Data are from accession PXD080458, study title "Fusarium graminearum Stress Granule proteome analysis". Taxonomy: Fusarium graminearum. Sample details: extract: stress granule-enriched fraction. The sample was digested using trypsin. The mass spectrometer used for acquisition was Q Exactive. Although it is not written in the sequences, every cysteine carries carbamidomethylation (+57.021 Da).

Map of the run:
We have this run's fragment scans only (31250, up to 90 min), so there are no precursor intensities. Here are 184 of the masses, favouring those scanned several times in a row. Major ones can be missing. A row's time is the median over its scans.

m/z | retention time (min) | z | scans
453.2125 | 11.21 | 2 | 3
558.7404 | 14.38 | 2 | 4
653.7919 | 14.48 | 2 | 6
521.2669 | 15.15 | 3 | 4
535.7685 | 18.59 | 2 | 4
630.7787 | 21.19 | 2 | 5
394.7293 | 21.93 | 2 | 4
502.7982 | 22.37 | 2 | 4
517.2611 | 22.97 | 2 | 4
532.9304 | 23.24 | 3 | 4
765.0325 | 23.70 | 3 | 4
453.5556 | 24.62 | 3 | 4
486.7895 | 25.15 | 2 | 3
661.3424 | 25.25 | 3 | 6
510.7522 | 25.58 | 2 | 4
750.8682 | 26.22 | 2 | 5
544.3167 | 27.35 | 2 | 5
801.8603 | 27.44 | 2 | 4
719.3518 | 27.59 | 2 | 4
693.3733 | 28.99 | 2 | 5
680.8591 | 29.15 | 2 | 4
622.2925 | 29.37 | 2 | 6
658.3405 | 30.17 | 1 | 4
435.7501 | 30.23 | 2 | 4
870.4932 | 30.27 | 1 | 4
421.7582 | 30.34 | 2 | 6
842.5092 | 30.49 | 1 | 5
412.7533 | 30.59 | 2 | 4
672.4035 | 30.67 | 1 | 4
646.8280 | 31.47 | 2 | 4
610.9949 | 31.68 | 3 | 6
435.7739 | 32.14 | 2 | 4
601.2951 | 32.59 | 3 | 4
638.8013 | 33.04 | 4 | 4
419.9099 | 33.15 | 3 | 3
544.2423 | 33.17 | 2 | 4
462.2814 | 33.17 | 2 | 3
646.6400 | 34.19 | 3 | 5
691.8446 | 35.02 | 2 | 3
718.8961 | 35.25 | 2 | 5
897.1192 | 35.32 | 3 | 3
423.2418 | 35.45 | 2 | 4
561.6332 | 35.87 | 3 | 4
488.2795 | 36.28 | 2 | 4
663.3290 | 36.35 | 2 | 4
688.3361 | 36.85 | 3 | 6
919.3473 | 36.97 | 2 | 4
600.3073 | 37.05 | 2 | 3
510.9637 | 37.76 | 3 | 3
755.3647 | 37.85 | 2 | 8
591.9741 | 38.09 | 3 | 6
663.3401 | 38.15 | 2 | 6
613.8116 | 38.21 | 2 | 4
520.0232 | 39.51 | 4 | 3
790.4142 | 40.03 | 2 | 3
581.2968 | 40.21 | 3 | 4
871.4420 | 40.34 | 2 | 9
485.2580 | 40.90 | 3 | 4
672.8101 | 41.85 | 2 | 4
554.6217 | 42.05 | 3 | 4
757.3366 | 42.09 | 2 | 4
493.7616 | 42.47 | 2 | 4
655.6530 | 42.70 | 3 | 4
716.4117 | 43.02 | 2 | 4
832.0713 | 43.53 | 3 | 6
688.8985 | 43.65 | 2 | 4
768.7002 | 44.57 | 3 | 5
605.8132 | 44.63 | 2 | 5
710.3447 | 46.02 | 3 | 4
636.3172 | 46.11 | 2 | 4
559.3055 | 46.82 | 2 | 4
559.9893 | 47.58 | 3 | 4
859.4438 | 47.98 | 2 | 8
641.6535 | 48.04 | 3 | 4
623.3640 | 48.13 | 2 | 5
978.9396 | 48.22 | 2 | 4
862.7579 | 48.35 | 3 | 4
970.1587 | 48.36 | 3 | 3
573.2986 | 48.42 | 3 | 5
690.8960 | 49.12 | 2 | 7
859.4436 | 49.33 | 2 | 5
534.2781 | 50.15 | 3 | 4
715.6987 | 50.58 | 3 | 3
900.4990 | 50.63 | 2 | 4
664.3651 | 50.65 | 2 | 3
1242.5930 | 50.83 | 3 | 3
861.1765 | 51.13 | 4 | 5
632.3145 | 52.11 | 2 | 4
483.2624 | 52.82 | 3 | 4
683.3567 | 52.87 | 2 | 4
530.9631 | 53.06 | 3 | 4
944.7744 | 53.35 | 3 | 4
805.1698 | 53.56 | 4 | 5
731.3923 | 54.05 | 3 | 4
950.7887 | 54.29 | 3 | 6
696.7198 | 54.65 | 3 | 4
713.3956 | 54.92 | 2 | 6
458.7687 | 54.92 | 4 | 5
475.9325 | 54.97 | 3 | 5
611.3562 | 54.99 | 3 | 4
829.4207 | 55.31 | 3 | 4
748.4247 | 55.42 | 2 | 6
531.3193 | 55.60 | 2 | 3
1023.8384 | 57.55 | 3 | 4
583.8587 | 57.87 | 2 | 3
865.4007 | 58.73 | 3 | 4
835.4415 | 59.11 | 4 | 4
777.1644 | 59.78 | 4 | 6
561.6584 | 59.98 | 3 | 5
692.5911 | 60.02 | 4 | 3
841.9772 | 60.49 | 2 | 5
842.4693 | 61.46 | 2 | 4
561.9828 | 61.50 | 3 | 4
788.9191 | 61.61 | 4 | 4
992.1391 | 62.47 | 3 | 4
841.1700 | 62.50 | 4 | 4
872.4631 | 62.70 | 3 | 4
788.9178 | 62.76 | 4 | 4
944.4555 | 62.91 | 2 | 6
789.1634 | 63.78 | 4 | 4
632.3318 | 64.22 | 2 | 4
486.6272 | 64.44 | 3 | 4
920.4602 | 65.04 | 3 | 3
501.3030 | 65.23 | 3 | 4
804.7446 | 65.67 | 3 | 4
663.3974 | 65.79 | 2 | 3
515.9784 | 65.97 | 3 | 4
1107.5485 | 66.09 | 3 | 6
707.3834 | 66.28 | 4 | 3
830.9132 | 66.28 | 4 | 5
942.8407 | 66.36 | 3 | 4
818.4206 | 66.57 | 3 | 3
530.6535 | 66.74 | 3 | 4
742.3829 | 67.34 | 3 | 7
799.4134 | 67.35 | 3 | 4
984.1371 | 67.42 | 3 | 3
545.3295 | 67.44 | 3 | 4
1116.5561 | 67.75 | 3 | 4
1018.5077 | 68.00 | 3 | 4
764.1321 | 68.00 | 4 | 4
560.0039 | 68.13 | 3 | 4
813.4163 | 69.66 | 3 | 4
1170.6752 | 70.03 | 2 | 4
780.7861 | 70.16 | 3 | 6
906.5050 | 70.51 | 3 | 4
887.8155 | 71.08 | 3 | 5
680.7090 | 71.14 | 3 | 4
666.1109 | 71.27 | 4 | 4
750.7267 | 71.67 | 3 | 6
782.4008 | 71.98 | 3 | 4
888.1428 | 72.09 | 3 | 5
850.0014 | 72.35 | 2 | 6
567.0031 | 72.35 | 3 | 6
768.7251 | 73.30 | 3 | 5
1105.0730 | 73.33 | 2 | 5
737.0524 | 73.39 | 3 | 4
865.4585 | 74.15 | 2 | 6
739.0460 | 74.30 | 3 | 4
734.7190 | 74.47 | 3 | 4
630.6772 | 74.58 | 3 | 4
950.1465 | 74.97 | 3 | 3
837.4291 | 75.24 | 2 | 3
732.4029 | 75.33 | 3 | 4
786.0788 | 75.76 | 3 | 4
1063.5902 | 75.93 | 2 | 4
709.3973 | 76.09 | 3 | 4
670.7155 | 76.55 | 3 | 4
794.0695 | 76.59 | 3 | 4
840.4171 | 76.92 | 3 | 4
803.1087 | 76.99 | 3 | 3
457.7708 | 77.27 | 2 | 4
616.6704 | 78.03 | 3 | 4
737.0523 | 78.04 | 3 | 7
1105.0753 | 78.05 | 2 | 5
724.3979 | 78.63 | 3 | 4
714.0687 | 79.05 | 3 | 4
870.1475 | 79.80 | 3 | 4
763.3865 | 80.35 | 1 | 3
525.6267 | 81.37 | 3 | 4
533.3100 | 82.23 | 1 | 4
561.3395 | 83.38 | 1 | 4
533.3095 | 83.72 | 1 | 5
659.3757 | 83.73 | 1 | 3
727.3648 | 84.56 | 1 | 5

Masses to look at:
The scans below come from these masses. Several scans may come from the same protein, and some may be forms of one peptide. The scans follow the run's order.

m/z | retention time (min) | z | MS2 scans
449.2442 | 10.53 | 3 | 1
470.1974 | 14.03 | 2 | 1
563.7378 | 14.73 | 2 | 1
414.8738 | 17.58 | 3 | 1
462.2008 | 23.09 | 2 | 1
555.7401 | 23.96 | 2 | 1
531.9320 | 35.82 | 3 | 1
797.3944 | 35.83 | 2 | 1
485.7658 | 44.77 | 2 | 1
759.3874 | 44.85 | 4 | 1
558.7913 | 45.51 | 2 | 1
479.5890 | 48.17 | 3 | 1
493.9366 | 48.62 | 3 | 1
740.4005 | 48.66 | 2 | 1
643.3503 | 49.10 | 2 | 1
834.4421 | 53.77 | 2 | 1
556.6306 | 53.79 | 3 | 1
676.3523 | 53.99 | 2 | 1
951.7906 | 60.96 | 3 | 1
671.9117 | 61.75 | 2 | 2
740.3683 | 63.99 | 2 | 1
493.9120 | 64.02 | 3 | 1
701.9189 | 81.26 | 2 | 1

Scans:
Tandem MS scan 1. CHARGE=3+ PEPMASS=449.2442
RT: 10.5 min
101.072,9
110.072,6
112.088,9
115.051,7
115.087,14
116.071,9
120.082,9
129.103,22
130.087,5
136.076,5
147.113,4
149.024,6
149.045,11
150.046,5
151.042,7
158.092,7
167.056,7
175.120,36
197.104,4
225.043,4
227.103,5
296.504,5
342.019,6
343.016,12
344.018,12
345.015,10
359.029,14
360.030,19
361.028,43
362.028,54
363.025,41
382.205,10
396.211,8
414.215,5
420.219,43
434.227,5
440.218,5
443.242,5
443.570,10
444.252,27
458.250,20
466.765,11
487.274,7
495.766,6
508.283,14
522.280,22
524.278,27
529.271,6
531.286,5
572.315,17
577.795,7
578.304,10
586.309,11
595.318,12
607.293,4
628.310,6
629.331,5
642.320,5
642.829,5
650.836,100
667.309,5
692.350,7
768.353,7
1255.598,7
Peptide: unassigned

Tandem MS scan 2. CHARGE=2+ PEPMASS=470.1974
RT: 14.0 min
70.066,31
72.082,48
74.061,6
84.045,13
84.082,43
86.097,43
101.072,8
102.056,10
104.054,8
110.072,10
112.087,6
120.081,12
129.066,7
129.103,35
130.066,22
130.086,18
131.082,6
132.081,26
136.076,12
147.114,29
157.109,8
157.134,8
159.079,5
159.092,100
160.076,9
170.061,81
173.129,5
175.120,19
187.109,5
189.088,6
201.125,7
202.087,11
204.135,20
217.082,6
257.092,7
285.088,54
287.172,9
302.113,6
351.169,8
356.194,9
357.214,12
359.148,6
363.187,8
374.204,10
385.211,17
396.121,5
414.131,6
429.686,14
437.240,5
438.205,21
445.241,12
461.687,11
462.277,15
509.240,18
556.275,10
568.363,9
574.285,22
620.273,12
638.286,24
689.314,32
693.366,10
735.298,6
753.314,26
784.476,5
Peptide: WDEASM[Oxidation]GK (0.99)
From: NAD-dependent epimerase/dehydratase domain-containing protein (FUG_LOCUS257649, A0A2H3FTY9, Gibberella zeae)
What each peak is: imm. E-H2O = 84.045 | imm. K-NH3 = 84.082 | imm. E = 102.056 | imm. M = 104.054 | y_1-H2O = 129.103 | y_1-NH3 = 130.086 | y_1 = 147.114 | imm. W = 159.092 | y_2-NH3 = 187.109 | y_2 = 204.135 | y_3-CH4SO = 287.172 | b_2 = 302.113 | y_3 = 351.169 | y_4-CH4SO = 374.204 | y_4 = 438.205 | y_5-CH4SO = 445.241 | precursor-NH3²⁺ = 461.687 | y_5 = 509.240 | y_6-CH4SO = 574.285 | y_6-H2O = 620.273 | y_6 = 638.286 | y_7-CH4SO = 689.314 | y_7-H2O = 735.298 | y_7 = 753.314

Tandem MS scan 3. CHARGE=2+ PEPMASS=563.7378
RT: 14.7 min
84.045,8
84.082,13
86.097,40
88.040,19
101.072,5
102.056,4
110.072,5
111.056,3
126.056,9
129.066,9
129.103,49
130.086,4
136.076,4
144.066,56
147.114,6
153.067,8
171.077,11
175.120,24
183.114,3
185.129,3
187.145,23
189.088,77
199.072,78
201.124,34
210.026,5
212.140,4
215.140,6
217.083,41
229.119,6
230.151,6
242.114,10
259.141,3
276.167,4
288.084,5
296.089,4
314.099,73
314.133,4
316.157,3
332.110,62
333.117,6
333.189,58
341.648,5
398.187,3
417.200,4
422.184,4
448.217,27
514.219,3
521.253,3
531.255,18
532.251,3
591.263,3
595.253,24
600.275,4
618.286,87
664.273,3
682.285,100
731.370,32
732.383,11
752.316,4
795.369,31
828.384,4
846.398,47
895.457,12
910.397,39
Peptide: DTDLSM[Oxidation]DGTR (0.99)
From: NAD-dependent epimerase/dehydratase domain-containing protein (FUG_LOCUS257649, A0A2H3FTY9, Gibberella zeae)
What each peak is: imm. L/I = 86.097 | a_1 = 88.040 | y_1 = 175.120 | int. LS-H2O = 183.114 | a_2 = 189.088 | b_2-H2O = 199.072 | int. LS = 201.124 | b_2 = 217.083 | int. DL = 229.119 | y_2-NH3 = 259.141 | y_2 = 276.167 | b_3-H2O = 314.099 | b_3 = 332.110 | y_3 = 333.189 | y_6²⁺ = 341.648 | y_7²⁺ = 398.187 | int. TDLS = 417.200 | y_4 = 448.217 | b_5-H2O = 514.219 | y_5-CH4SO = 531.255 | y_5 = 595.253 | y_6-CH4SO = 618.286 | y_6-H2O = 664.273 | y_6 = 682.285 | y_7-CH4SO = 731.370 | y_7 = 795.369 | y_8-CH4SO = 846.398 | y_8 = 910.397

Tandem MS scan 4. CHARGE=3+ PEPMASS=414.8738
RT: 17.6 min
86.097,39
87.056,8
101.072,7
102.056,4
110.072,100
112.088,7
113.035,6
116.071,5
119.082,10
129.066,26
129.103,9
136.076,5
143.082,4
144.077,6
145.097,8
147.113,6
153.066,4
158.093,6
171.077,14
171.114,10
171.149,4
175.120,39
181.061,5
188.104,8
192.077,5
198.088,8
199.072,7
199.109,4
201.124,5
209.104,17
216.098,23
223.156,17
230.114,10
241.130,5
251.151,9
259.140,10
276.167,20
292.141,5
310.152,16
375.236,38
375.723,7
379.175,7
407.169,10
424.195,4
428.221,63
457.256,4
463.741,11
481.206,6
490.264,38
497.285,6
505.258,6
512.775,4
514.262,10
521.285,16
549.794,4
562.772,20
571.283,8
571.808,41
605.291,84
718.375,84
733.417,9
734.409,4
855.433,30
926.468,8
Peptide: TNTAHIDDVTR (0.99)
From: NAD-dependent epimerase/dehydratase domain-containing protein (FUG_LOCUS257649, A0A2H3FTY9, Gibberella zeae)
What each peak is: imm. L/I = 86.097 | imm. N = 87.056 | imm. H = 110.072 | imm. R-NH3 = 112.088 | y_1-NH3 = 158.093 | y_1 = 175.120 | a_2 = 188.104 | b_2-H2O = 198.088 | b_2-NH3 = 199.072 | int. VT = 201.124 | int. AH = 209.104 | b_2 = 216.098 | int. HI-CO = 223.156 | int. HI = 251.151 | y_2-NH3 = 259.140 | y_2 = 276.167 | int. TAH-H2O = 292.141 | int. TAH = 310.152 | y_3 = 375.236 | int. NTAH = 424.195 | y_7²⁺ = 428.221 | y_8²⁺ = 463.741 | int. HIDD = 481.206 | y_4 = 490.264 | y_9-H2O²⁺ = 505.258 | y_9²⁺ = 514.262 | y_10-NH3²⁺ = 562.772 | y_10²⁺ = 571.283 | y_5 = 605.291 | y_6 = 718.375 | y_7 = 855.433 | y_8 = 926.468

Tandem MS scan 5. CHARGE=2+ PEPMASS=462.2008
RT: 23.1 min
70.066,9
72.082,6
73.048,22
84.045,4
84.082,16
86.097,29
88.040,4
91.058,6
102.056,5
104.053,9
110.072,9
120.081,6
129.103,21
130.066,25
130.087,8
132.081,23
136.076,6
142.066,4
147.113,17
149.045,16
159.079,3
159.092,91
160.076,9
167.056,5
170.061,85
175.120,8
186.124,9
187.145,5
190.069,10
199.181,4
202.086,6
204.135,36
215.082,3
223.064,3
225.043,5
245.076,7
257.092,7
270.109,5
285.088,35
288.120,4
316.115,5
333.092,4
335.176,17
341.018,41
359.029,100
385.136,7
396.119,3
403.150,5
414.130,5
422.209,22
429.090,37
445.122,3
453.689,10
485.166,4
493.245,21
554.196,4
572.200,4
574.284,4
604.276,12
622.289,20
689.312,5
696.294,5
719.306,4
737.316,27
Against scan 2, this peptide measures about 15.99 Da lighter. Recurring here: scan 2's y_1 and y_2. Moved by the same mass: that scan's y_3 to 335.176, y_4 to 422.209, y_5 to 493.245, y_6 to 622.289, y_7 to 737.316.
Peptide: WDEASMGK (0.99)
From: NAD-dependent epimerase/dehydratase domain-containing protein (FUG_LOCUS257649, A0A2H3FTY9, Gibberella zeae)
What each peak is: imm. E-H2O = 84.045 | imm. K-NH3 = 84.082 | imm. D = 88.040 | imm. E = 102.056 | imm. M = 104.053 | y_1-H2O = 129.103 | y_1-NH3 = 130.087 | y_1 = 147.113 | imm. W = 159.092 | y_2-H2O = 186.124 | y_2 = 204.135 | int. EAS-H2O = 270.109 | int. EAS = 288.120 | int. DEA = 316.115 | y_3 = 335.176 | int. DEAS = 403.150 | y_4 = 422.209 | precursor-NH3²⁺ = 453.689 | y_5 = 493.245 | y_6-H2O = 604.276 | y_6 = 622.289 | y_7-H2O = 719.306 | y_7 = 737.316

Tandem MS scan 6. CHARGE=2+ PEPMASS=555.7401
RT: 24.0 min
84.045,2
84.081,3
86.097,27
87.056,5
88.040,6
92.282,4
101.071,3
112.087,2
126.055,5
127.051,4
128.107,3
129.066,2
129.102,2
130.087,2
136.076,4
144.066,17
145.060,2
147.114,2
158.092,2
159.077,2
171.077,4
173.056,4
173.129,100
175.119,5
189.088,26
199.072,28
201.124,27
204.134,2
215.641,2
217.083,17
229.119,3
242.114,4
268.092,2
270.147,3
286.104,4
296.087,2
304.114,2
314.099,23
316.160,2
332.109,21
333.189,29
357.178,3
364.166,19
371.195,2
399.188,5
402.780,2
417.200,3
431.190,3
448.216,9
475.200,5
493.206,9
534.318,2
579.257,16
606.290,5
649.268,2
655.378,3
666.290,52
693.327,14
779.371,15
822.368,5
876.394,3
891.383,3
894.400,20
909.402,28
Compared with scan 3, the neutral mass is about 16.00 Da lighter. Shared peaks include that scan's b_2, b_3, y_1, y_3 and y_4. Shifted by that mass: scan 3's y_5 to 579.257, y_6 to 666.290, y_7 to 779.371, y_8 to 894.400.
Peptide: DTDLSMDGTR (0.99)
From: NAD-dependent epimerase/dehydratase domain-containing protein (FUG_LOCUS257649, A0A2H3FTY9, Gibberella zeae)
What each peak is: imm. L/I = 86.097 | a_1 = 88.040 | imm. R-NH3 = 112.087 | int. DG-CO = 145.060 | y_1-NH3 = 158.092 | int. GT = 159.077 | int. DG = 173.056 | int. LS-CO = 173.129 | y_1 = 175.119 | a_2 = 189.088 | b_2-H2O = 199.072 | int. LS = 201.124 | b_2 = 217.083 | int. DL = 229.119 | a_3 = 304.114 | b_3-H2O = 314.099 | y_3-NH3 = 316.160 | b_3 = 332.109 | y_3 = 333.189 | int. TDLS = 417.200 | y_4-NH3 = 431.190 | y_4 = 448.216 | y_5 = 579.257 | y_6-NH3 = 649.268 | y_6 = 666.290 | y_7 = 779.371 | y_8-H2O = 876.394 | y_8 = 894.400

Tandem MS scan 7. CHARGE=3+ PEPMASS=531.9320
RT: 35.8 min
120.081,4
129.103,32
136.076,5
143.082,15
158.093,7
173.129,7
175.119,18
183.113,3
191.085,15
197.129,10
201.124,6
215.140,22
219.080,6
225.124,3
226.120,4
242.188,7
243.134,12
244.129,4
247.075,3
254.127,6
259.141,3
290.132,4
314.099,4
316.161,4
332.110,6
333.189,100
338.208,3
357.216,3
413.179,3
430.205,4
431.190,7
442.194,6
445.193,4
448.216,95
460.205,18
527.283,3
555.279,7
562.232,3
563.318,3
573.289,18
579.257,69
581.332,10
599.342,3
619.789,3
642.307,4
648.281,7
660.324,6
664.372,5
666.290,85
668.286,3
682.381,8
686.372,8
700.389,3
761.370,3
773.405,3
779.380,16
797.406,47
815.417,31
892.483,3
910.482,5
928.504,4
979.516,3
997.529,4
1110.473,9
Compared with scan 6, this peptide measures about 483.31 Da heavier. The peaks in common include that scan's y_1, y_3, y_4, y_5, y_6 and y_7. Moved by the same mass: scan 6's b_2 to 700.389 (b_6 here), b_3 to 815.417 (b_7 here).
Peptide: ELLKDTDLSMDGTR (0.99)
From: NAD-dependent epimerase/dehydratase domain-containing protein (FUG_LOCUS257649, A0A2H3FTY9, Gibberella zeae)
What each peak is: y_1-NH3 = 158.093 | int. LS-CO = 173.129 | y_1 = 175.119 | int. LS-H2O = 183.113 | int. SM-CO = 191.085 | int. LS = 201.124 | a_2 = 215.140 | int. SM = 219.080 | b_2-H2O = 225.124 | int. LK = 242.188 | b_2 = 243.134 | int. KD = 244.129 | int. MD = 247.075 | y_2-NH3 = 259.141 | y_5²⁺ = 290.132 | int. DTD-H2O = 314.099 | y_3-NH3 = 316.161 | int. DTD = 332.110 | y_3 = 333.189 | b_3-H2O = 338.208 | int. LKD = 357.216 | y_4-H2O = 430.205 | y_4-NH3 = 431.190 | int. DTDL = 445.193 | y_4 = 448.216 | int. KDTD = 460.205 | y_5-NH3 = 562.232 | y_5 = 579.257 | b_5-H2O = 581.332 | b_5 = 599.342 | y_11²⁺ = 619.789 | y_6-H2O = 648.281 | y_6 = 666.290 | b_6-H2O = 682.381 | b_6 = 700.389 | y_7-H2O = 761.370 | y_7 = 779.380 | b_7-H2O = 797.406 | b_7 = 815.417 | b_8-H2O = 910.482 | b_8 = 928.504 | b_9-H2O = 997.529 | y_10 = 1110.473

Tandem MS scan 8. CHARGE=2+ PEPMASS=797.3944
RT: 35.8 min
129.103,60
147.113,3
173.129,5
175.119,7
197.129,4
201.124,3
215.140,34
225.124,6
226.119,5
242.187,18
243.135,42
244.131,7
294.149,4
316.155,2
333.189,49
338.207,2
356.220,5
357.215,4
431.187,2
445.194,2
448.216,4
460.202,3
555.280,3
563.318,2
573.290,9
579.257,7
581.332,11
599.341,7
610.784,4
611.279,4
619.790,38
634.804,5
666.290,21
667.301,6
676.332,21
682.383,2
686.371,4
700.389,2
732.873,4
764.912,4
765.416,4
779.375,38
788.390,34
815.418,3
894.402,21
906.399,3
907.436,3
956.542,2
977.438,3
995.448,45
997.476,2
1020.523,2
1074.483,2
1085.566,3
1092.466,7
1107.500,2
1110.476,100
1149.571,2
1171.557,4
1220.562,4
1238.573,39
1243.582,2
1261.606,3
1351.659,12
Same neutral mass as scan 7, at another charge and at about the same time. The peaks in common include scan 7's y_1, y_3, y_4, y_5, y_6, y_7, y_10 and y_11²⁺.
Peptide: ELLKDTDLSMDGTR (0.99)
From: NAD-dependent epimerase/dehydratase domain-containing protein (FUG_LOCUS257649, A0A2H3FTY9, Gibberella zeae)
What each peak is: int. LS-CO = 173.129 | y_1 = 175.119 | int. LS = 201.124 | a_2 = 215.140 | b_2-H2O = 225.124 | int. LK = 242.187 | b_2 = 243.135 | int. KD = 244.131 | y_3 = 333.189 | b_3-H2O = 338.207 | b_3 = 356.220 | int. LKD = 357.215 | y_4-NH3 = 431.187 | int. DTDL = 445.194 | y_4 = 448.216 | int. KDTD = 460.202 | y_5 = 579.257 | b_5-H2O = 581.332 | b_5 = 599.341 | y_11-H2O²⁺ = 610.784 | y_11-NH3²⁺ = 611.279 | y_11²⁺ = 619.790 | y_6 = 666.290 | y_12²⁺ = 676.332 | b_6-H2O = 682.383 | b_6 = 700.389 | y_13²⁺ = 732.873 | y_7 = 779.375 | precursor-H2O²⁺ = 788.390 | b_7 = 815.418 | y_8 = 894.402 | y_9-H2O = 977.438 | y_9 = 995.448 | y_10-H2O = 1092.466 | y_10 = 1110.476 | y_11-H2O = 1220.562 | y_11 = 1238.573 | b_11-H2O = 1243.582 | b_11 = 1261.606 | y_12 = 1351.659

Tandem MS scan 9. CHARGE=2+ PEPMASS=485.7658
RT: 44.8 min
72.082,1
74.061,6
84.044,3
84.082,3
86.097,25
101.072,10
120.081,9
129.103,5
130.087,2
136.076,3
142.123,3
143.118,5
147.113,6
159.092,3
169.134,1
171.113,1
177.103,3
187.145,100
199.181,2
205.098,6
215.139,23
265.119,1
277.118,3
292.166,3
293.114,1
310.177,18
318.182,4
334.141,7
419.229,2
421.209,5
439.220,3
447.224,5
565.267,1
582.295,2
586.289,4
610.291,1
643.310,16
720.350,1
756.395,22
Peptide: TLLGFEYK (0.99)
From: NAD-dependent epimerase/dehydratase domain-containing protein (FUG_LOCUS257649, A0A2H3FTY9, Gibberella zeae)
What each peak is: a_1 = 74.061 | imm. E-H2O = 84.044 | imm. K-NH3 = 84.082 | imm. L/I = 86.097 | imm. F = 120.081 | y_1-H2O = 129.103 | y_1-NH3 = 130.087 | imm. Y = 136.076 | int. LG-CO = 143.118 | y_1 = 147.113 | int. LG = 171.113 | int. GF-CO = 177.103 | a_2 = 187.145 | int. GF = 205.098 | b_2 = 215.139 | int. EY-CO = 265.119 | int. FE = 277.118 | y_2-H2O = 292.166 | int. EY = 293.114 | y_2 = 310.177 | int. LGF = 318.182 | int. GFE = 334.141 | y_3-H2O = 421.209 | y_3 = 439.220 | int. LGFE = 447.224 | y_4 = 586.289 | y_5 = 643.310 | y_6 = 756.395

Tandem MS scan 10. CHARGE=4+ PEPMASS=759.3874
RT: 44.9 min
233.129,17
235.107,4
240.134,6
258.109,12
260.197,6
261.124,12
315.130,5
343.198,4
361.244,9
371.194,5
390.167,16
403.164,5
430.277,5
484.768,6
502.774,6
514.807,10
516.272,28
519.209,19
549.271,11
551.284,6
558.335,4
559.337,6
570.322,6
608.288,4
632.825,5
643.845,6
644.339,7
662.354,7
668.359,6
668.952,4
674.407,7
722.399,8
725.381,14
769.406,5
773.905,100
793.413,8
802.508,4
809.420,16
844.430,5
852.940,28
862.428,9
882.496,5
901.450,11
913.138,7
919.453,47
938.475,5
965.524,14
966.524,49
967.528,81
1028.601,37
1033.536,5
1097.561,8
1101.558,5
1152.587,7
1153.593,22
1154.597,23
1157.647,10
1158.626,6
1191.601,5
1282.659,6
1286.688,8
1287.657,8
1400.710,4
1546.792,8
Peptide: no reliable match

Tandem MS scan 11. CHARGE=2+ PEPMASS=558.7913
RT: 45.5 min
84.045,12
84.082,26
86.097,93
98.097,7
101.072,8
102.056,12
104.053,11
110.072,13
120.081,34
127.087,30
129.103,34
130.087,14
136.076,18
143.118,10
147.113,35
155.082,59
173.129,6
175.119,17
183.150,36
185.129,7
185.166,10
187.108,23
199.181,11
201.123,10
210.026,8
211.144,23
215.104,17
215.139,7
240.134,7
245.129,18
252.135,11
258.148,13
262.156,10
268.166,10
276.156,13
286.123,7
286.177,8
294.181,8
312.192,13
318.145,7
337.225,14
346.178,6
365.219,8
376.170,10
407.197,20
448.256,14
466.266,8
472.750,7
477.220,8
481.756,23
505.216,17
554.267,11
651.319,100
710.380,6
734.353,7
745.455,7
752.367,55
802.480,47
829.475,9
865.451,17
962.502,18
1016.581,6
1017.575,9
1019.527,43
Peptide: PGPLTPFMEK (0.99)
From: NAD-dependent epimerase/dehydratase domain-containing protein (FUG_LOCUS257649, A0A2H3FTY9, Gibberella zeae)
What each peak is: imm. E-H2O = 84.045 | imm. K-NH3 = 84.082 | imm. L/I = 86.097 | imm. E = 102.056 | imm. M = 104.053 | imm. F = 120.081 | a_2 = 127.087 | y_1-H2O = 129.103 | y_1-NH3 = 130.087 | y_1 = 147.113 | b_2 = 155.082 | int. PL-CO = 183.150 | int. PL = 211.144 | int. LT = 215.139 | int. PF = 245.129 | b_3 = 252.135 | y_2-H2O = 258.148 | int. GPL = 268.166 | y_2 = 276.156 | int. PLT-H2O = 294.181 | int. PLT = 312.192 | a_4 = 337.225 | int. TPF = 346.178 | b_4 = 365.219 | int. PFM = 376.170 | y_3 = 407.197 | b_5-H2O = 448.256 | b_5 = 466.266 | y_8-H2O²⁺ = 472.750 | int. TPFM = 477.220 | y_8²⁺ = 481.756 | int. PFME = 505.216 | y_4 = 554.267 | y_5 = 651.319 | y_6-H2O = 734.353 | y_6 = 752.367 | y_7 = 865.451 | y_8 = 962.502 | y_9 = 1019.527

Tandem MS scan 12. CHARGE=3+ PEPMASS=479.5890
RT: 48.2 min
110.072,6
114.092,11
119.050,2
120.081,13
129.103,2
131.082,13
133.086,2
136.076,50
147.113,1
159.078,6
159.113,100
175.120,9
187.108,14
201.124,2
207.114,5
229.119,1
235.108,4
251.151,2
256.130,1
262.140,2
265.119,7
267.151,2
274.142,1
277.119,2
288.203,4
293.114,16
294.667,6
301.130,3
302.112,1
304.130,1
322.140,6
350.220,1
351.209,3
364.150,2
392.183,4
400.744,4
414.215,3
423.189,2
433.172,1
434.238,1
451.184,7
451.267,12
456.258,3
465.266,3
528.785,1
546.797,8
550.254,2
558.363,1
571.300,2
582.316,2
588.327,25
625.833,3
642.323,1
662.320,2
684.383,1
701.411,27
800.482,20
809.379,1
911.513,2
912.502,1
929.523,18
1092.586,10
Peptide: SVSAYEVLHYIR (0.99)
From: UBC core domain-containing protein (FUG_LOCUS89381, A0A4E9D514, Gibberella zeae)
What each peak is: imm. H = 110.072 | int. SA-CO = 131.082 | imm. Y = 136.076 | int. SA = 159.078 | a_2 = 159.113 | y_1 = 175.120 | b_2 = 187.108 | int. EV-CO = 201.124 | int. AY-CO = 207.114 | int. EV = 229.119 | int. AY = 235.108 | int. LH = 251.151 | b_3-H2O = 256.130 | int. YE-CO = 265.119 | b_3 = 274.142 | y_2 = 288.203 | int. YE = 293.114 | y_4²⁺ = 294.667 | int. HY = 301.130 | int. SAY-H2O = 304.130 | int. SAY = 322.140 | int. VLH = 350.220 | y_5²⁺ = 351.209 | int. AYE = 364.150 | int. YEV = 392.183 | y_6²⁺ = 400.744 | int. LHY = 414.215 | y_3-NH3 = 434.238 | int. SAYE = 451.184 | y_3 = 451.267 | y_7-H2O²⁺ = 456.258 | y_7²⁺ = 465.266 | y_8²⁺ = 546.797 | y_4-NH3 = 571.300 | y_9²⁺ = 582.316 | y_4 = 588.327 | y_10²⁺ = 625.833 | y_5-NH3 = 684.383 | y_5 = 701.411 | y_6 = 800.482 | y_7-H2O = 911.513 | y_7-NH3 = 912.502 | y_7 = 929.523 | y_8 = 1092.586

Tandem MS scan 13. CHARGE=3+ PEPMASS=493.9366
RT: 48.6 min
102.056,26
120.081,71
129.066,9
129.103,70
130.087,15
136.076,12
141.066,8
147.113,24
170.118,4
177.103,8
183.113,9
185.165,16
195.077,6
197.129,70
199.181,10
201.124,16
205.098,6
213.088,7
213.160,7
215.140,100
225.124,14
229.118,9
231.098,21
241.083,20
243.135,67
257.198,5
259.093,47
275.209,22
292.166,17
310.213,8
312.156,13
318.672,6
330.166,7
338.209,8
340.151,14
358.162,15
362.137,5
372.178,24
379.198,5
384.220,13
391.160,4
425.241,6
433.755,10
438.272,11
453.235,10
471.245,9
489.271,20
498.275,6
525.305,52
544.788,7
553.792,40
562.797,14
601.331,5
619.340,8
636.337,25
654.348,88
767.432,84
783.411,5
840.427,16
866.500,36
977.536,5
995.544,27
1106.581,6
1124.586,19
Peptide: ELIEEVIESYKK (0.99)
From: NAD-dependent epimerase/dehydratase domain-containing protein (FUG_LOCUS257649, A0A2H3FTY9, Gibberella zeae)
What each peak is: a_1 = 102.056 | y_1-H2O = 129.103 | y_1-NH3 = 130.087 | imm. Y = 136.076 | y_1 = 147.113 | int. VI-CO = 185.165 | int. EV-CO = 201.124 | int. VI = 213.160 | a_2 = 215.140 | b_2-H2O = 225.124 | int. EV = 229.118 | int. EE-CO = 231.098 | int. EE-H2O = 241.083 | b_2 = 243.135 | y_2-H2O = 257.198 | int. EE = 259.093 | y_2 = 275.209 | int. YK = 292.166 | int. IES-H2O = 312.156 | y_5-H2O²⁺ = 318.672 | int. IES = 330.166 | b_3-H2O = 338.209 | int. EEV-H2O = 340.151 | int. EEV = 358.162 | int. IEE = 372.178 | int. SYK = 379.198 | y_6²⁺ = 384.220 | y_7-NH3²⁺ = 425.241 | y_7²⁺ = 433.755 | y_3 = 438.272 | int. IEEV = 471.245 | y_8-H2O²⁺ = 489.271 | y_8²⁺ = 498.275 | y_4 = 525.305 | y_9-H2O²⁺ = 553.792 | y_9²⁺ = 562.797 | y_10²⁺ = 619.340 | y_5-H2O = 636.337 | y_5 = 654.348 | y_6 = 767.432 | y_7 = 866.500 | y_8-H2O = 977.536 | y_8 = 995.544 | y_9-H2O = 1106.581 | y_9 = 1124.586

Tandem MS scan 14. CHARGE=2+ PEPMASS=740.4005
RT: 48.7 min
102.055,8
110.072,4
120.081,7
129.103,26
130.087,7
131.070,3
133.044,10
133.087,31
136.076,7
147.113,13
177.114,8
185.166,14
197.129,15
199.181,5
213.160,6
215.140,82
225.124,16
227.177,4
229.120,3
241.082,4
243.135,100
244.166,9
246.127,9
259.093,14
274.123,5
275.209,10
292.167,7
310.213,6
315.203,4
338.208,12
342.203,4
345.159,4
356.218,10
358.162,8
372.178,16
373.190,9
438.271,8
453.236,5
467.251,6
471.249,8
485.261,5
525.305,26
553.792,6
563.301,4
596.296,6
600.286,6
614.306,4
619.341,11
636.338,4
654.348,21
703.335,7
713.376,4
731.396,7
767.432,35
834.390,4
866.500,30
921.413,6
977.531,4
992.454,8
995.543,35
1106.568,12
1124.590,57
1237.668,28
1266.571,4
Same neutral mass as scan 13, at another charge and at about the same time. Recurring here: that scan's y_3, y_4, y_5, y_6, y_7, y_8, y_9 and y_10²⁺.
Peptide: ELIEEVIESYKK (0.99)
From: NAD-dependent epimerase/dehydratase domain-containing protein (FUG_LOCUS257649, A0A2H3FTY9, Gibberella zeae)
What each peak is: a_1 = 102.055 | y_1-H2O = 129.103 | y_1-NH3 = 130.087 | imm. Y = 136.076 | y_1 = 147.113 | int. VI-CO = 185.166 | int. LI-CO = 199.181 | int. VI = 213.160 | a_2 = 215.140 | b_2-H2O = 225.124 | int. LI = 227.177 | int. EV = 229.120 | int. EE-H2O = 241.082 | b_2 = 243.135 | int. EE = 259.093 | y_2 = 275.209 | int. YK = 292.167 | b_3-H2O = 338.208 | int. EVI = 342.203 | b_3 = 356.218 | int. EEV = 358.162 | int. IEE = 372.178 | y_3 = 438.271 | b_4-H2O = 467.251 | int. IEEV = 471.249 | b_4 = 485.261 | y_4 = 525.305 | y_9-H2O²⁺ = 553.792 | b_5-H2O = 596.296 | b_5 = 614.306 | y_10²⁺ = 619.341 | y_5-H2O = 636.338 | y_5 = 654.348 | b_6 = 713.376 | precursor-H2O²⁺ = 731.396 | y_6 = 767.432 | y_7 = 866.500 | y_8-H2O = 977.531 | y_8 = 995.543 | y_9-H2O = 1106.568 | y_9 = 1124.590 | y_10 = 1237.668

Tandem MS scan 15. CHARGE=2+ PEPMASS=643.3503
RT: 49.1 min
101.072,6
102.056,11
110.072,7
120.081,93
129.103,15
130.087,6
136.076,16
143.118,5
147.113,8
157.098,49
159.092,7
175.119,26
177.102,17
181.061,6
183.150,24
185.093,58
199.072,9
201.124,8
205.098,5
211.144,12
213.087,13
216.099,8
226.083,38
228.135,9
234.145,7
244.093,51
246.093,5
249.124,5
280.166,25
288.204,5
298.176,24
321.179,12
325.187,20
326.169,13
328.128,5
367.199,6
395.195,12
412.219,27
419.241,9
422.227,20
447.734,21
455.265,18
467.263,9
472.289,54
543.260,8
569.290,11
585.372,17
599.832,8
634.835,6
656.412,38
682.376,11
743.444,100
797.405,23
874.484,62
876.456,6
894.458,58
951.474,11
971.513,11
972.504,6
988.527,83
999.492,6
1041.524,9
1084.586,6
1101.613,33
Peptide: SPLNMSALPSLR (0.99)
From: UBC core domain-containing protein (FUG_LOCUS89381, A0A4E9D514, Gibberella zeae)
What each peak is: a_2 = 157.098 | y_1 = 175.119 | int. PL-CO = 183.150 | b_2 = 185.093 | int. SL = 201.124 | int. PL = 211.144 | int. LN = 228.135 | int. NM = 246.093 | b_3-H2O = 280.166 | y_2 = 288.204 | b_3 = 298.176 | int. PLN = 325.187 | b_4-NH3 = 395.195 | b_4 = 412.219 | y_4-NH3 = 455.265 | y_4 = 472.289 | b_5 = 543.260 | y_5 = 585.372 | y_11²⁺ = 599.832 | precursor-NH3²⁺ = 634.835 | y_6 = 656.412 | y_7 = 743.444 | y_8 = 874.484 | y_9 = 988.527 | y_10-NH3 = 1084.586 | y_10 = 1101.613

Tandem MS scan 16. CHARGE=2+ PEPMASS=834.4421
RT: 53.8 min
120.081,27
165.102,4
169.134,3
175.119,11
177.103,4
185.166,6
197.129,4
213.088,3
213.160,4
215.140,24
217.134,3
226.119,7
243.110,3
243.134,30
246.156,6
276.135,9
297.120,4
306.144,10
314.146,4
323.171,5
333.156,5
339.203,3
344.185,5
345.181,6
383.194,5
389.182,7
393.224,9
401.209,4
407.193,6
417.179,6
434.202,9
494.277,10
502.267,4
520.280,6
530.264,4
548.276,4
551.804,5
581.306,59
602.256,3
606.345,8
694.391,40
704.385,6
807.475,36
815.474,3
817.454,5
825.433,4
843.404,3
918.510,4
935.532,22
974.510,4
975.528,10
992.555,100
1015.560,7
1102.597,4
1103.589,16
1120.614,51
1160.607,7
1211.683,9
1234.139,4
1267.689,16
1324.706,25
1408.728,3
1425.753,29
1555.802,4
Peptide: IETGFQGQLISTFAR (0.99)
From: NAD-dependent epimerase/dehydratase domain-containing protein (FUG_LOCUS257649, A0A2H3FTY9, Gibberella zeae)
What each peak is: imm. F = 120.081 | y_1 = 175.119 | a_2 = 215.140 | b_2 = 243.134 | y_2 = 246.156 | int. FQ = 276.135 | int. TGF = 306.144 | int. QGQ = 314.146 | int. GFQ = 333.156 | b_3 = 344.185 | b_4-H2O = 383.194 | y_3 = 393.224 | b_4 = 401.209 | int. STFA = 407.193 | int. TGFQ = 434.202 | y_4 = 494.277 | a_5 = 520.280 | b_5-H2O = 530.264 | b_5 = 548.276 | y_10-H2O²⁺ = 551.804 | y_5 = 581.306 | y_6 = 694.391 | y_13-H2O²⁺ = 704.385 | y_7 = 807.475 | precursor-H2O²⁺ = 825.433 | b_8-H2O = 843.404 | y_8-NH3 = 918.510 | y_8 = 935.532 | b_9 = 974.510 | y_9-NH3 = 975.528 | y_9 = 992.555 | y_10-H2O = 1102.597 | y_10-NH3 = 1103.589 | y_10 = 1120.614 | y_11 = 1267.689 | y_12 = 1324.706 | y_13-NH3 = 1408.728 | y_13 = 1425.753

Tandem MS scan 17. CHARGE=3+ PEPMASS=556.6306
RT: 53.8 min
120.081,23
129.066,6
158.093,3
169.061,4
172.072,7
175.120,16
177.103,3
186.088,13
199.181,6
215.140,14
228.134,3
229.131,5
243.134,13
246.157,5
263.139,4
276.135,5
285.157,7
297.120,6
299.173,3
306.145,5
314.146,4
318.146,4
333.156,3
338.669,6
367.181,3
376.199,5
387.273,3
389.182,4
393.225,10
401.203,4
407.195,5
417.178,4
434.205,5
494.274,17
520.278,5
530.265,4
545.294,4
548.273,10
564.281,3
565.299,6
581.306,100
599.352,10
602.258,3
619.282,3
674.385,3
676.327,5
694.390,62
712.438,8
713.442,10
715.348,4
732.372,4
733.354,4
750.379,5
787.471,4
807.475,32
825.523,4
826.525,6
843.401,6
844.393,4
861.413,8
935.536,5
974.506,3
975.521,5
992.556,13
The same neutral mass as scan 16, at another charge and at about the same time. Recurring here: scan 16's y_2, y_3, y_4, y_5, y_6, y_7, y_8 and y_9.
Peptide: IETGFQGQLISTFAR (0.99)
From: NAD-dependent epimerase/dehydratase domain-containing protein (FUG_LOCUS257649, A0A2H3FTY9, Gibberella zeae)
What each peak is: imm. F = 120.081 | y_1-NH3 = 158.093 | y_1 = 175.120 | int. QG = 186.088 | a_2 = 215.140 | y_2-NH3 = 229.131 | b_2 = 243.134 | y_2 = 246.157 | int. FQ = 276.135 | int. GQL = 299.173 | int. TGF = 306.145 | int. QGQ = 314.146 | int. GFQ = 333.156 | y_3-NH3 = 376.199 | y_3 = 393.225 | b_4 = 401.203 | int. STFA = 407.195 | int. TGFQ = 434.205 | y_4 = 494.274 | a_5 = 520.278 | b_5-H2O = 530.265 | b_5 = 548.273 | y_5-NH3 = 564.281 | y_5 = 581.306 | b_6 = 676.327 | y_6 = 694.390 | b_7-H2O = 715.348 | b_7 = 733.354 | y_7 = 807.475 | b_8-H2O = 843.401 | b_8-NH3 = 844.393 | b_8 = 861.413 | y_8 = 935.536 | b_9 = 974.506 | y_9-NH3 = 975.521 | y_9 = 992.556
Probable co-eluting peptide: GNLILPDLVR (2+, m/z 555.34): b_2 = 172.072 | b_3 = 285.157 | y_3 = 387.273 | y_5 = 599.352 | y_6 = 712.438 | y_7 = 825.523

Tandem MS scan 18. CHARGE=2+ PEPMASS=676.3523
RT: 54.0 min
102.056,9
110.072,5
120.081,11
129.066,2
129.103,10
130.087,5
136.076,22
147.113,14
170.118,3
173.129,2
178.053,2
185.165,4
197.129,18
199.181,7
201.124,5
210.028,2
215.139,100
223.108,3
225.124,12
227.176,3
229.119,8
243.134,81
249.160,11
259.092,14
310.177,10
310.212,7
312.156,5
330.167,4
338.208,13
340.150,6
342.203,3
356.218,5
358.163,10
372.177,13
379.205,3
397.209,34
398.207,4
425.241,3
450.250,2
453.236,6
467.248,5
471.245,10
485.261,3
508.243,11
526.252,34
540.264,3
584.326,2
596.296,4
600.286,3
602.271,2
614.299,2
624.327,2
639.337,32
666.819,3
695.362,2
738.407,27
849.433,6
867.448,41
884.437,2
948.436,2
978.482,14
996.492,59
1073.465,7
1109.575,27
Relative to scan 14, this peptide measures about 128.10 Da lighter. The peaks in common include scan 14's b_2, b_3, b_4, b_5 and y_1. Moved by the same mass: scan 14's y_3 to 310.177 (y_2 here), y_4 to 397.209 (y_3 here), y_5 to 526.252 (y_4 here), y_6 to 639.337 (y_5 here), y_7 to 738.407 (y_6 here).
Peptide: ELIEEVIESYK (0.99)
From: NAD-dependent epimerase/dehydratase domain-containing protein (FUG_LOCUS257649, A0A2H3FTY9, Gibberella zeae)
What each peak is: a_1 = 102.056 | y_1-H2O = 129.103 | y_1-NH3 = 130.087 | imm. Y = 136.076 | y_1 = 147.113 | int. LI-CO = 199.181 | int. EV-CO = 201.124 | a_2 = 215.139 | b_2-H2O = 225.124 | int. LI = 227.176 | int. EV = 229.119 | b_2 = 243.134 | int. EE = 259.092 | y_2 = 310.177 | int. IES-H2O = 312.156 | int. IES = 330.167 | b_3-H2O = 338.208 | int. EEV-H2O = 340.150 | int. EVI = 342.203 | b_3 = 356.218 | int. EEV = 358.163 | int. IEE = 372.177 | y_3 = 397.209 | b_4-H2O = 467.248 | int. IEEV = 471.245 | b_4 = 485.261 | y_4-H2O = 508.243 | y_4 = 526.252 | b_5-H2O = 596.296 | b_5 = 614.299 | y_5 = 639.337 | b_6-H2O = 695.362 | y_6 = 738.407 | y_7-H2O = 849.433 | y_7 = 867.448 | y_8-H2O = 978.482 | y_8 = 996.492 | y_9 = 1109.575

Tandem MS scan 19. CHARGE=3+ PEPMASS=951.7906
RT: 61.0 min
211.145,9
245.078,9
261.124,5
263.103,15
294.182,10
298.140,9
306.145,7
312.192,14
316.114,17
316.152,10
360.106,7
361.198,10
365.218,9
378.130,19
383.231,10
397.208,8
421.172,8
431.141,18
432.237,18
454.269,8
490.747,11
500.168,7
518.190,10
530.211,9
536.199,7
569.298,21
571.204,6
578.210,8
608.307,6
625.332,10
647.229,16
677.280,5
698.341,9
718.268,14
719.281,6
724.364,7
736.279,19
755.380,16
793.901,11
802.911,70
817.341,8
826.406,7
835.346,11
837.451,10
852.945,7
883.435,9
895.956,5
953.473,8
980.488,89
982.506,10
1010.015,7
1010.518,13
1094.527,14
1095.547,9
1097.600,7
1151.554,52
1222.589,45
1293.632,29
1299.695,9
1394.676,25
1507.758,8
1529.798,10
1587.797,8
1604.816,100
Peptide: SAFDDEAVLDSVPLTAAGNPGAWHAWR (0.99)
From: UBC core domain-containing protein (FUG_LOCUS89381, A0A4E9D514, Gibberella zeae)
What each peak is: int. PL = 211.145 | int. DE = 245.078 | int. FD = 263.103 | int. PLT-H2O = 294.182 | int. LDS-H2O = 298.140 | b_3 = 306.145 | int. PLT = 312.192 | int. DEA = 316.114 | int. LDS = 316.152 | int. DDE = 360.106 | y_2 = 361.198 | int. FDD = 378.130 | int. PLTA = 383.231 | b_4 = 421.172 | int. DDEA = 431.141 | y_3 = 432.237 | int. PLTAA = 454.269 | y_8²⁺ = 490.747 | b_5-H2O = 518.190 | b_5 = 536.199 | y_4 = 569.298 | b_6-H2O = 647.229 | b_7-H2O = 718.268 | b_7 = 736.279 | y_5 = 755.380 | y_15-H2O²⁺ = 793.901 | y_15²⁺ = 802.911 | b_8-H2O = 817.341 | y_6 = 826.406 | b_8 = 835.346 | y_7 = 883.435 | y_17²⁺ = 895.956 | y_18²⁺ = 953.473 | y_8 = 980.488 | y_19²⁺ = 1010.015 | y_19²⁺ 13C = 1010.518 | y_9 = 1094.527 | y_10 = 1151.554 | y_11 = 1222.589 | y_12 = 1293.632 | y_13 = 1394.676 | y_14 = 1507.758 | y_15-NH3 = 1587.797 | y_15 = 1604.816
Probable co-eluting peptide: TTGITETTFIIGDLTYR (2+, m/z 951.50): y_6 = 724.364 | y_7 = 837.451 | y_9 = 1097.600 | y_11 = 1299.695

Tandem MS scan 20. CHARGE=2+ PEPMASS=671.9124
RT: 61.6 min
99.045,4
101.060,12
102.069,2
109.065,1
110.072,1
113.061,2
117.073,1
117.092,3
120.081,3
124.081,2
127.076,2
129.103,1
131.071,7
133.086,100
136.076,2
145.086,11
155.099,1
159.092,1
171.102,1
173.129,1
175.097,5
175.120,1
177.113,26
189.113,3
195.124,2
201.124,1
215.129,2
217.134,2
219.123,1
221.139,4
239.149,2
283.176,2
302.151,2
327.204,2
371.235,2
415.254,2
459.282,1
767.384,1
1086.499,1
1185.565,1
Peptide: unidentified

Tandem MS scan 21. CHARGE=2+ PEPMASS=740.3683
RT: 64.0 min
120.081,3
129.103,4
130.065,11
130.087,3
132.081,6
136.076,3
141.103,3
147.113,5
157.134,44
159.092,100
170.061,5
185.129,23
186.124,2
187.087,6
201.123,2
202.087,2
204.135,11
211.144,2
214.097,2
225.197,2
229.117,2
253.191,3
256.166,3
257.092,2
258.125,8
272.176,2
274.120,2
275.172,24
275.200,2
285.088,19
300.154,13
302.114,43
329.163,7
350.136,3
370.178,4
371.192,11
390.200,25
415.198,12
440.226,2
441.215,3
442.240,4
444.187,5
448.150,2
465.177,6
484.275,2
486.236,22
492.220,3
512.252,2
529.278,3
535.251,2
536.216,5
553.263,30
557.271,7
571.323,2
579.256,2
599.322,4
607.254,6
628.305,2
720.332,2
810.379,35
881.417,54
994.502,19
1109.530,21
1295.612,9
Peptide: ALWDIAAWYDAGK (0.99)
From: NAD-dependent epimerase/dehydratase domain-containing protein (FUG_LOCUS257649, A0A2H3FTY9, Gibberella zeae)
What each peak is: y_1-H2O = 129.103 | y_1-NH3 = 130.087 | imm. Y = 136.076 | y_1 = 147.113 | a_2 = 157.134 | imm. W = 159.092 | b_2 = 185.129 | y_2-H2O = 186.124 | int. DI-CO = 201.123 | y_2 = 204.135 | int. DI = 229.117 | int. IAA = 256.166 | int. AW = 258.125 | int. WD-CO = 274.120 | y_3 = 275.172 | int. DIA = 300.154 | int. WD = 302.114 | int. AAW = 329.163 | int. YDA = 350.136 | y_6²⁺ = 370.178 | int. DIAA = 371.192 | y_4 = 390.200 | int. LWD = 415.198 | y_8²⁺ = 441.215 | int. WYD = 465.177 | b_4 = 486.236 | y_5-H2O = 535.251 | int. AWYD = 536.216 | y_5 = 553.263 | a_5 = 571.323 | b_5 = 599.322 | y_7 = 810.379 | y_8 = 881.417 | y_9 = 994.502 | y_10 = 1109.530 | y_11 = 1295.612

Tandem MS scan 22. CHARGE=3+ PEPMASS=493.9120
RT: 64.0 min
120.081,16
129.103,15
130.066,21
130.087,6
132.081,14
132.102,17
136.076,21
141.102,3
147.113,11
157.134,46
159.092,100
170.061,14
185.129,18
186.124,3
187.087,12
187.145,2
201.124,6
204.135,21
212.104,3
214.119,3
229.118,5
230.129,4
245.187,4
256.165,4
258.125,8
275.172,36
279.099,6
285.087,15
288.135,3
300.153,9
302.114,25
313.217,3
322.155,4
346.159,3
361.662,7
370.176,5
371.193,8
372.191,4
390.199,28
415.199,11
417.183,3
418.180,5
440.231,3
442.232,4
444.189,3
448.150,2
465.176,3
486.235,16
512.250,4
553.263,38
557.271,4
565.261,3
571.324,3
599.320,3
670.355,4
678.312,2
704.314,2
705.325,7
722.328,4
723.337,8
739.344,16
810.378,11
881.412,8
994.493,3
The same neutral mass as scan 21, in a different charge state and at about the same time. Shared peaks include that scan's y_2, y_3, y_4, y_5, y_6²⁺, y_7, y_8 and y_9.
Peptide: ALWDIAAWYDAGK (0.99)
From: NAD-dependent epimerase/dehydratase domain-containing protein (FUG_LOCUS257649, A0A2H3FTY9, Gibberella zeae)
What each peak is: y_1-H2O = 129.103 | y_1-NH3 = 130.087 | imm. Y = 136.076 | y_1 = 147.113 | a_2 = 157.134 | imm. W = 159.092 | b_2 = 185.129 | y_2-H2O = 186.124 | y_4-NH3²⁺ = 187.087 | int. DI-CO = 201.124 | y_2 = 204.135 | int. DI = 229.118 | int. AW-CO = 230.129 | int. IAA = 256.165 | int. AW = 258.125 | y_3 = 275.172 | int. YD = 279.099 | int. WD = 302.114 | y_6-NH3²⁺ = 361.662 | y_6²⁺ = 370.176 | int. DIAA = 371.193 | y_4-H2O = 372.191 | y_4 = 390.199 | int. LWD = 415.199 | int. WYD = 465.176 | b_4 = 486.235 | y_5 = 553.263 | a_5 = 571.324 | b_5 = 599.320 | b_6 = 670.355 | y_6 = 739.344 | y_7 = 810.378 | y_8 = 881.412 | y_9 = 994.493

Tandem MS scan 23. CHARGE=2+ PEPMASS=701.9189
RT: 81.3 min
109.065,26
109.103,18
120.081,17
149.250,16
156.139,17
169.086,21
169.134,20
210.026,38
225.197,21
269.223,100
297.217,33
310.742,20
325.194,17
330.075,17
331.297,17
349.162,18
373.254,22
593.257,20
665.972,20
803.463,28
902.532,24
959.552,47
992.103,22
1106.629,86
Peptide: no reliable match

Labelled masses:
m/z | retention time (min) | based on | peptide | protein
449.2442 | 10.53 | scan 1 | unlabelled | -
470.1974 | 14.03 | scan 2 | WDEASM[Oxidation]GK | NAD-dependent epimerase/dehydratase domain-containing protein (A0A2H3FTY9)
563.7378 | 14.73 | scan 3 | DTDLSM[Oxidation]DGTR | NAD-dependent epimerase/dehydratase domain-containing protein (A0A2H3FTY9)
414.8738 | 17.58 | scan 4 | TNTAHIDDVTR | NAD-dependent epimerase/dehydratase domain-containing protein (A0A2H3FTY9)
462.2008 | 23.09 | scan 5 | WDEASMGK | NAD-dependent epimerase/dehydratase domain-containing protein (A0A2H3FTY9)
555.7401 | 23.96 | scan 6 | DTDLSMDGTR | NAD-dependent epimerase/dehydratase domain-containing protein (A0A2H3FTY9)
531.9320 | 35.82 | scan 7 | ELLKDTDLSMDGTR | NAD-dependent epimerase/dehydratase domain-containing protein (A0A2H3FTY9)
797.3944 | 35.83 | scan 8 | ELLKDTDLSMDGTR | NAD-dependent epimerase/dehydratase domain-containing protein (A0A2H3FTY9)
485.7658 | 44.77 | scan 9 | TLLGFEYK | NAD-dependent epimerase/dehydratase domain-containing protein (A0A2H3FTY9)
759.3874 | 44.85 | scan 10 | unlabelled | -
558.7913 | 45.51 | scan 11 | PGPLTPFMEK | NAD-dependent epimerase/dehydratase domain-containing protein (A0A2H3FTY9)
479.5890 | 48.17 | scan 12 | SVSAYEVLHYIR | UBC core domain-containing protein (A0A4E9D514)
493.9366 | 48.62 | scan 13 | ELIEEVIESYKK | NAD-dependent epimerase/dehydratase domain-containing protein (A0A2H3FTY9)
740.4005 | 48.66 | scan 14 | ELIEEVIESYKK | NAD-dependent epimerase/dehydratase domain-containing protein (A0A2H3FTY9)
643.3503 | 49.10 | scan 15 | SPLNMSALPSLR | UBC core domain-containing protein (A0A4E9D514)
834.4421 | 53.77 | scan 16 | IETGFQGQLISTFAR | NAD-dependent epimerase/dehydratase domain-containing protein (A0A2H3FTY9)
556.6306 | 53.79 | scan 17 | IETGFQGQLISTFAR | NAD-dependent epimerase/dehydratase domain-containing protein (A0A2H3FTY9)
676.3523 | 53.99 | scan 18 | ELIEEVIESYK | NAD-dependent epimerase/dehydratase domain-containing protein (A0A2H3FTY9)
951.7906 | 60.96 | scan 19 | SAFDDEAVLDSVPLTAAGNPGAWHAWR | UBC core domain-containing protein (A0A4E9D514)
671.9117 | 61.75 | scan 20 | unlabelled | -
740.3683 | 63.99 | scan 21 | ALWDIAAWYDAGK | NAD-dependent epimerase/dehydratase domain-containing protein (A0A2H3FTY9)
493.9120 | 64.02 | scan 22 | ALWDIAAWYDAGK | NAD-dependent epimerase/dehydratase domain-containing protein (A0A2H3FTY9)
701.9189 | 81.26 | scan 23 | unlabelled | -

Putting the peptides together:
- Scans 2, 3, 4, 5, 6, 7, 8, 9, 11, 13, 14, 16, 17, 18, 21 and 22: 10 peptides of NAD-dependent epimerase/dehydratase domain-containing protein (FUG_LOCUS257649, A0A2H3FTY9, Gibberella zeae). These scans cover residues 215-238, 241-248, 275-289, 319-342, 345-352 and 359-370 of its 375 residues.
- Scans 12, 15 and 19: 3 peptides of UBC core domain-containing protein (FUG_LOCUS89381, A0A4E9D514, Gibberella zeae). These scans cover residues 39-50 and 213-251 of its 965 residues.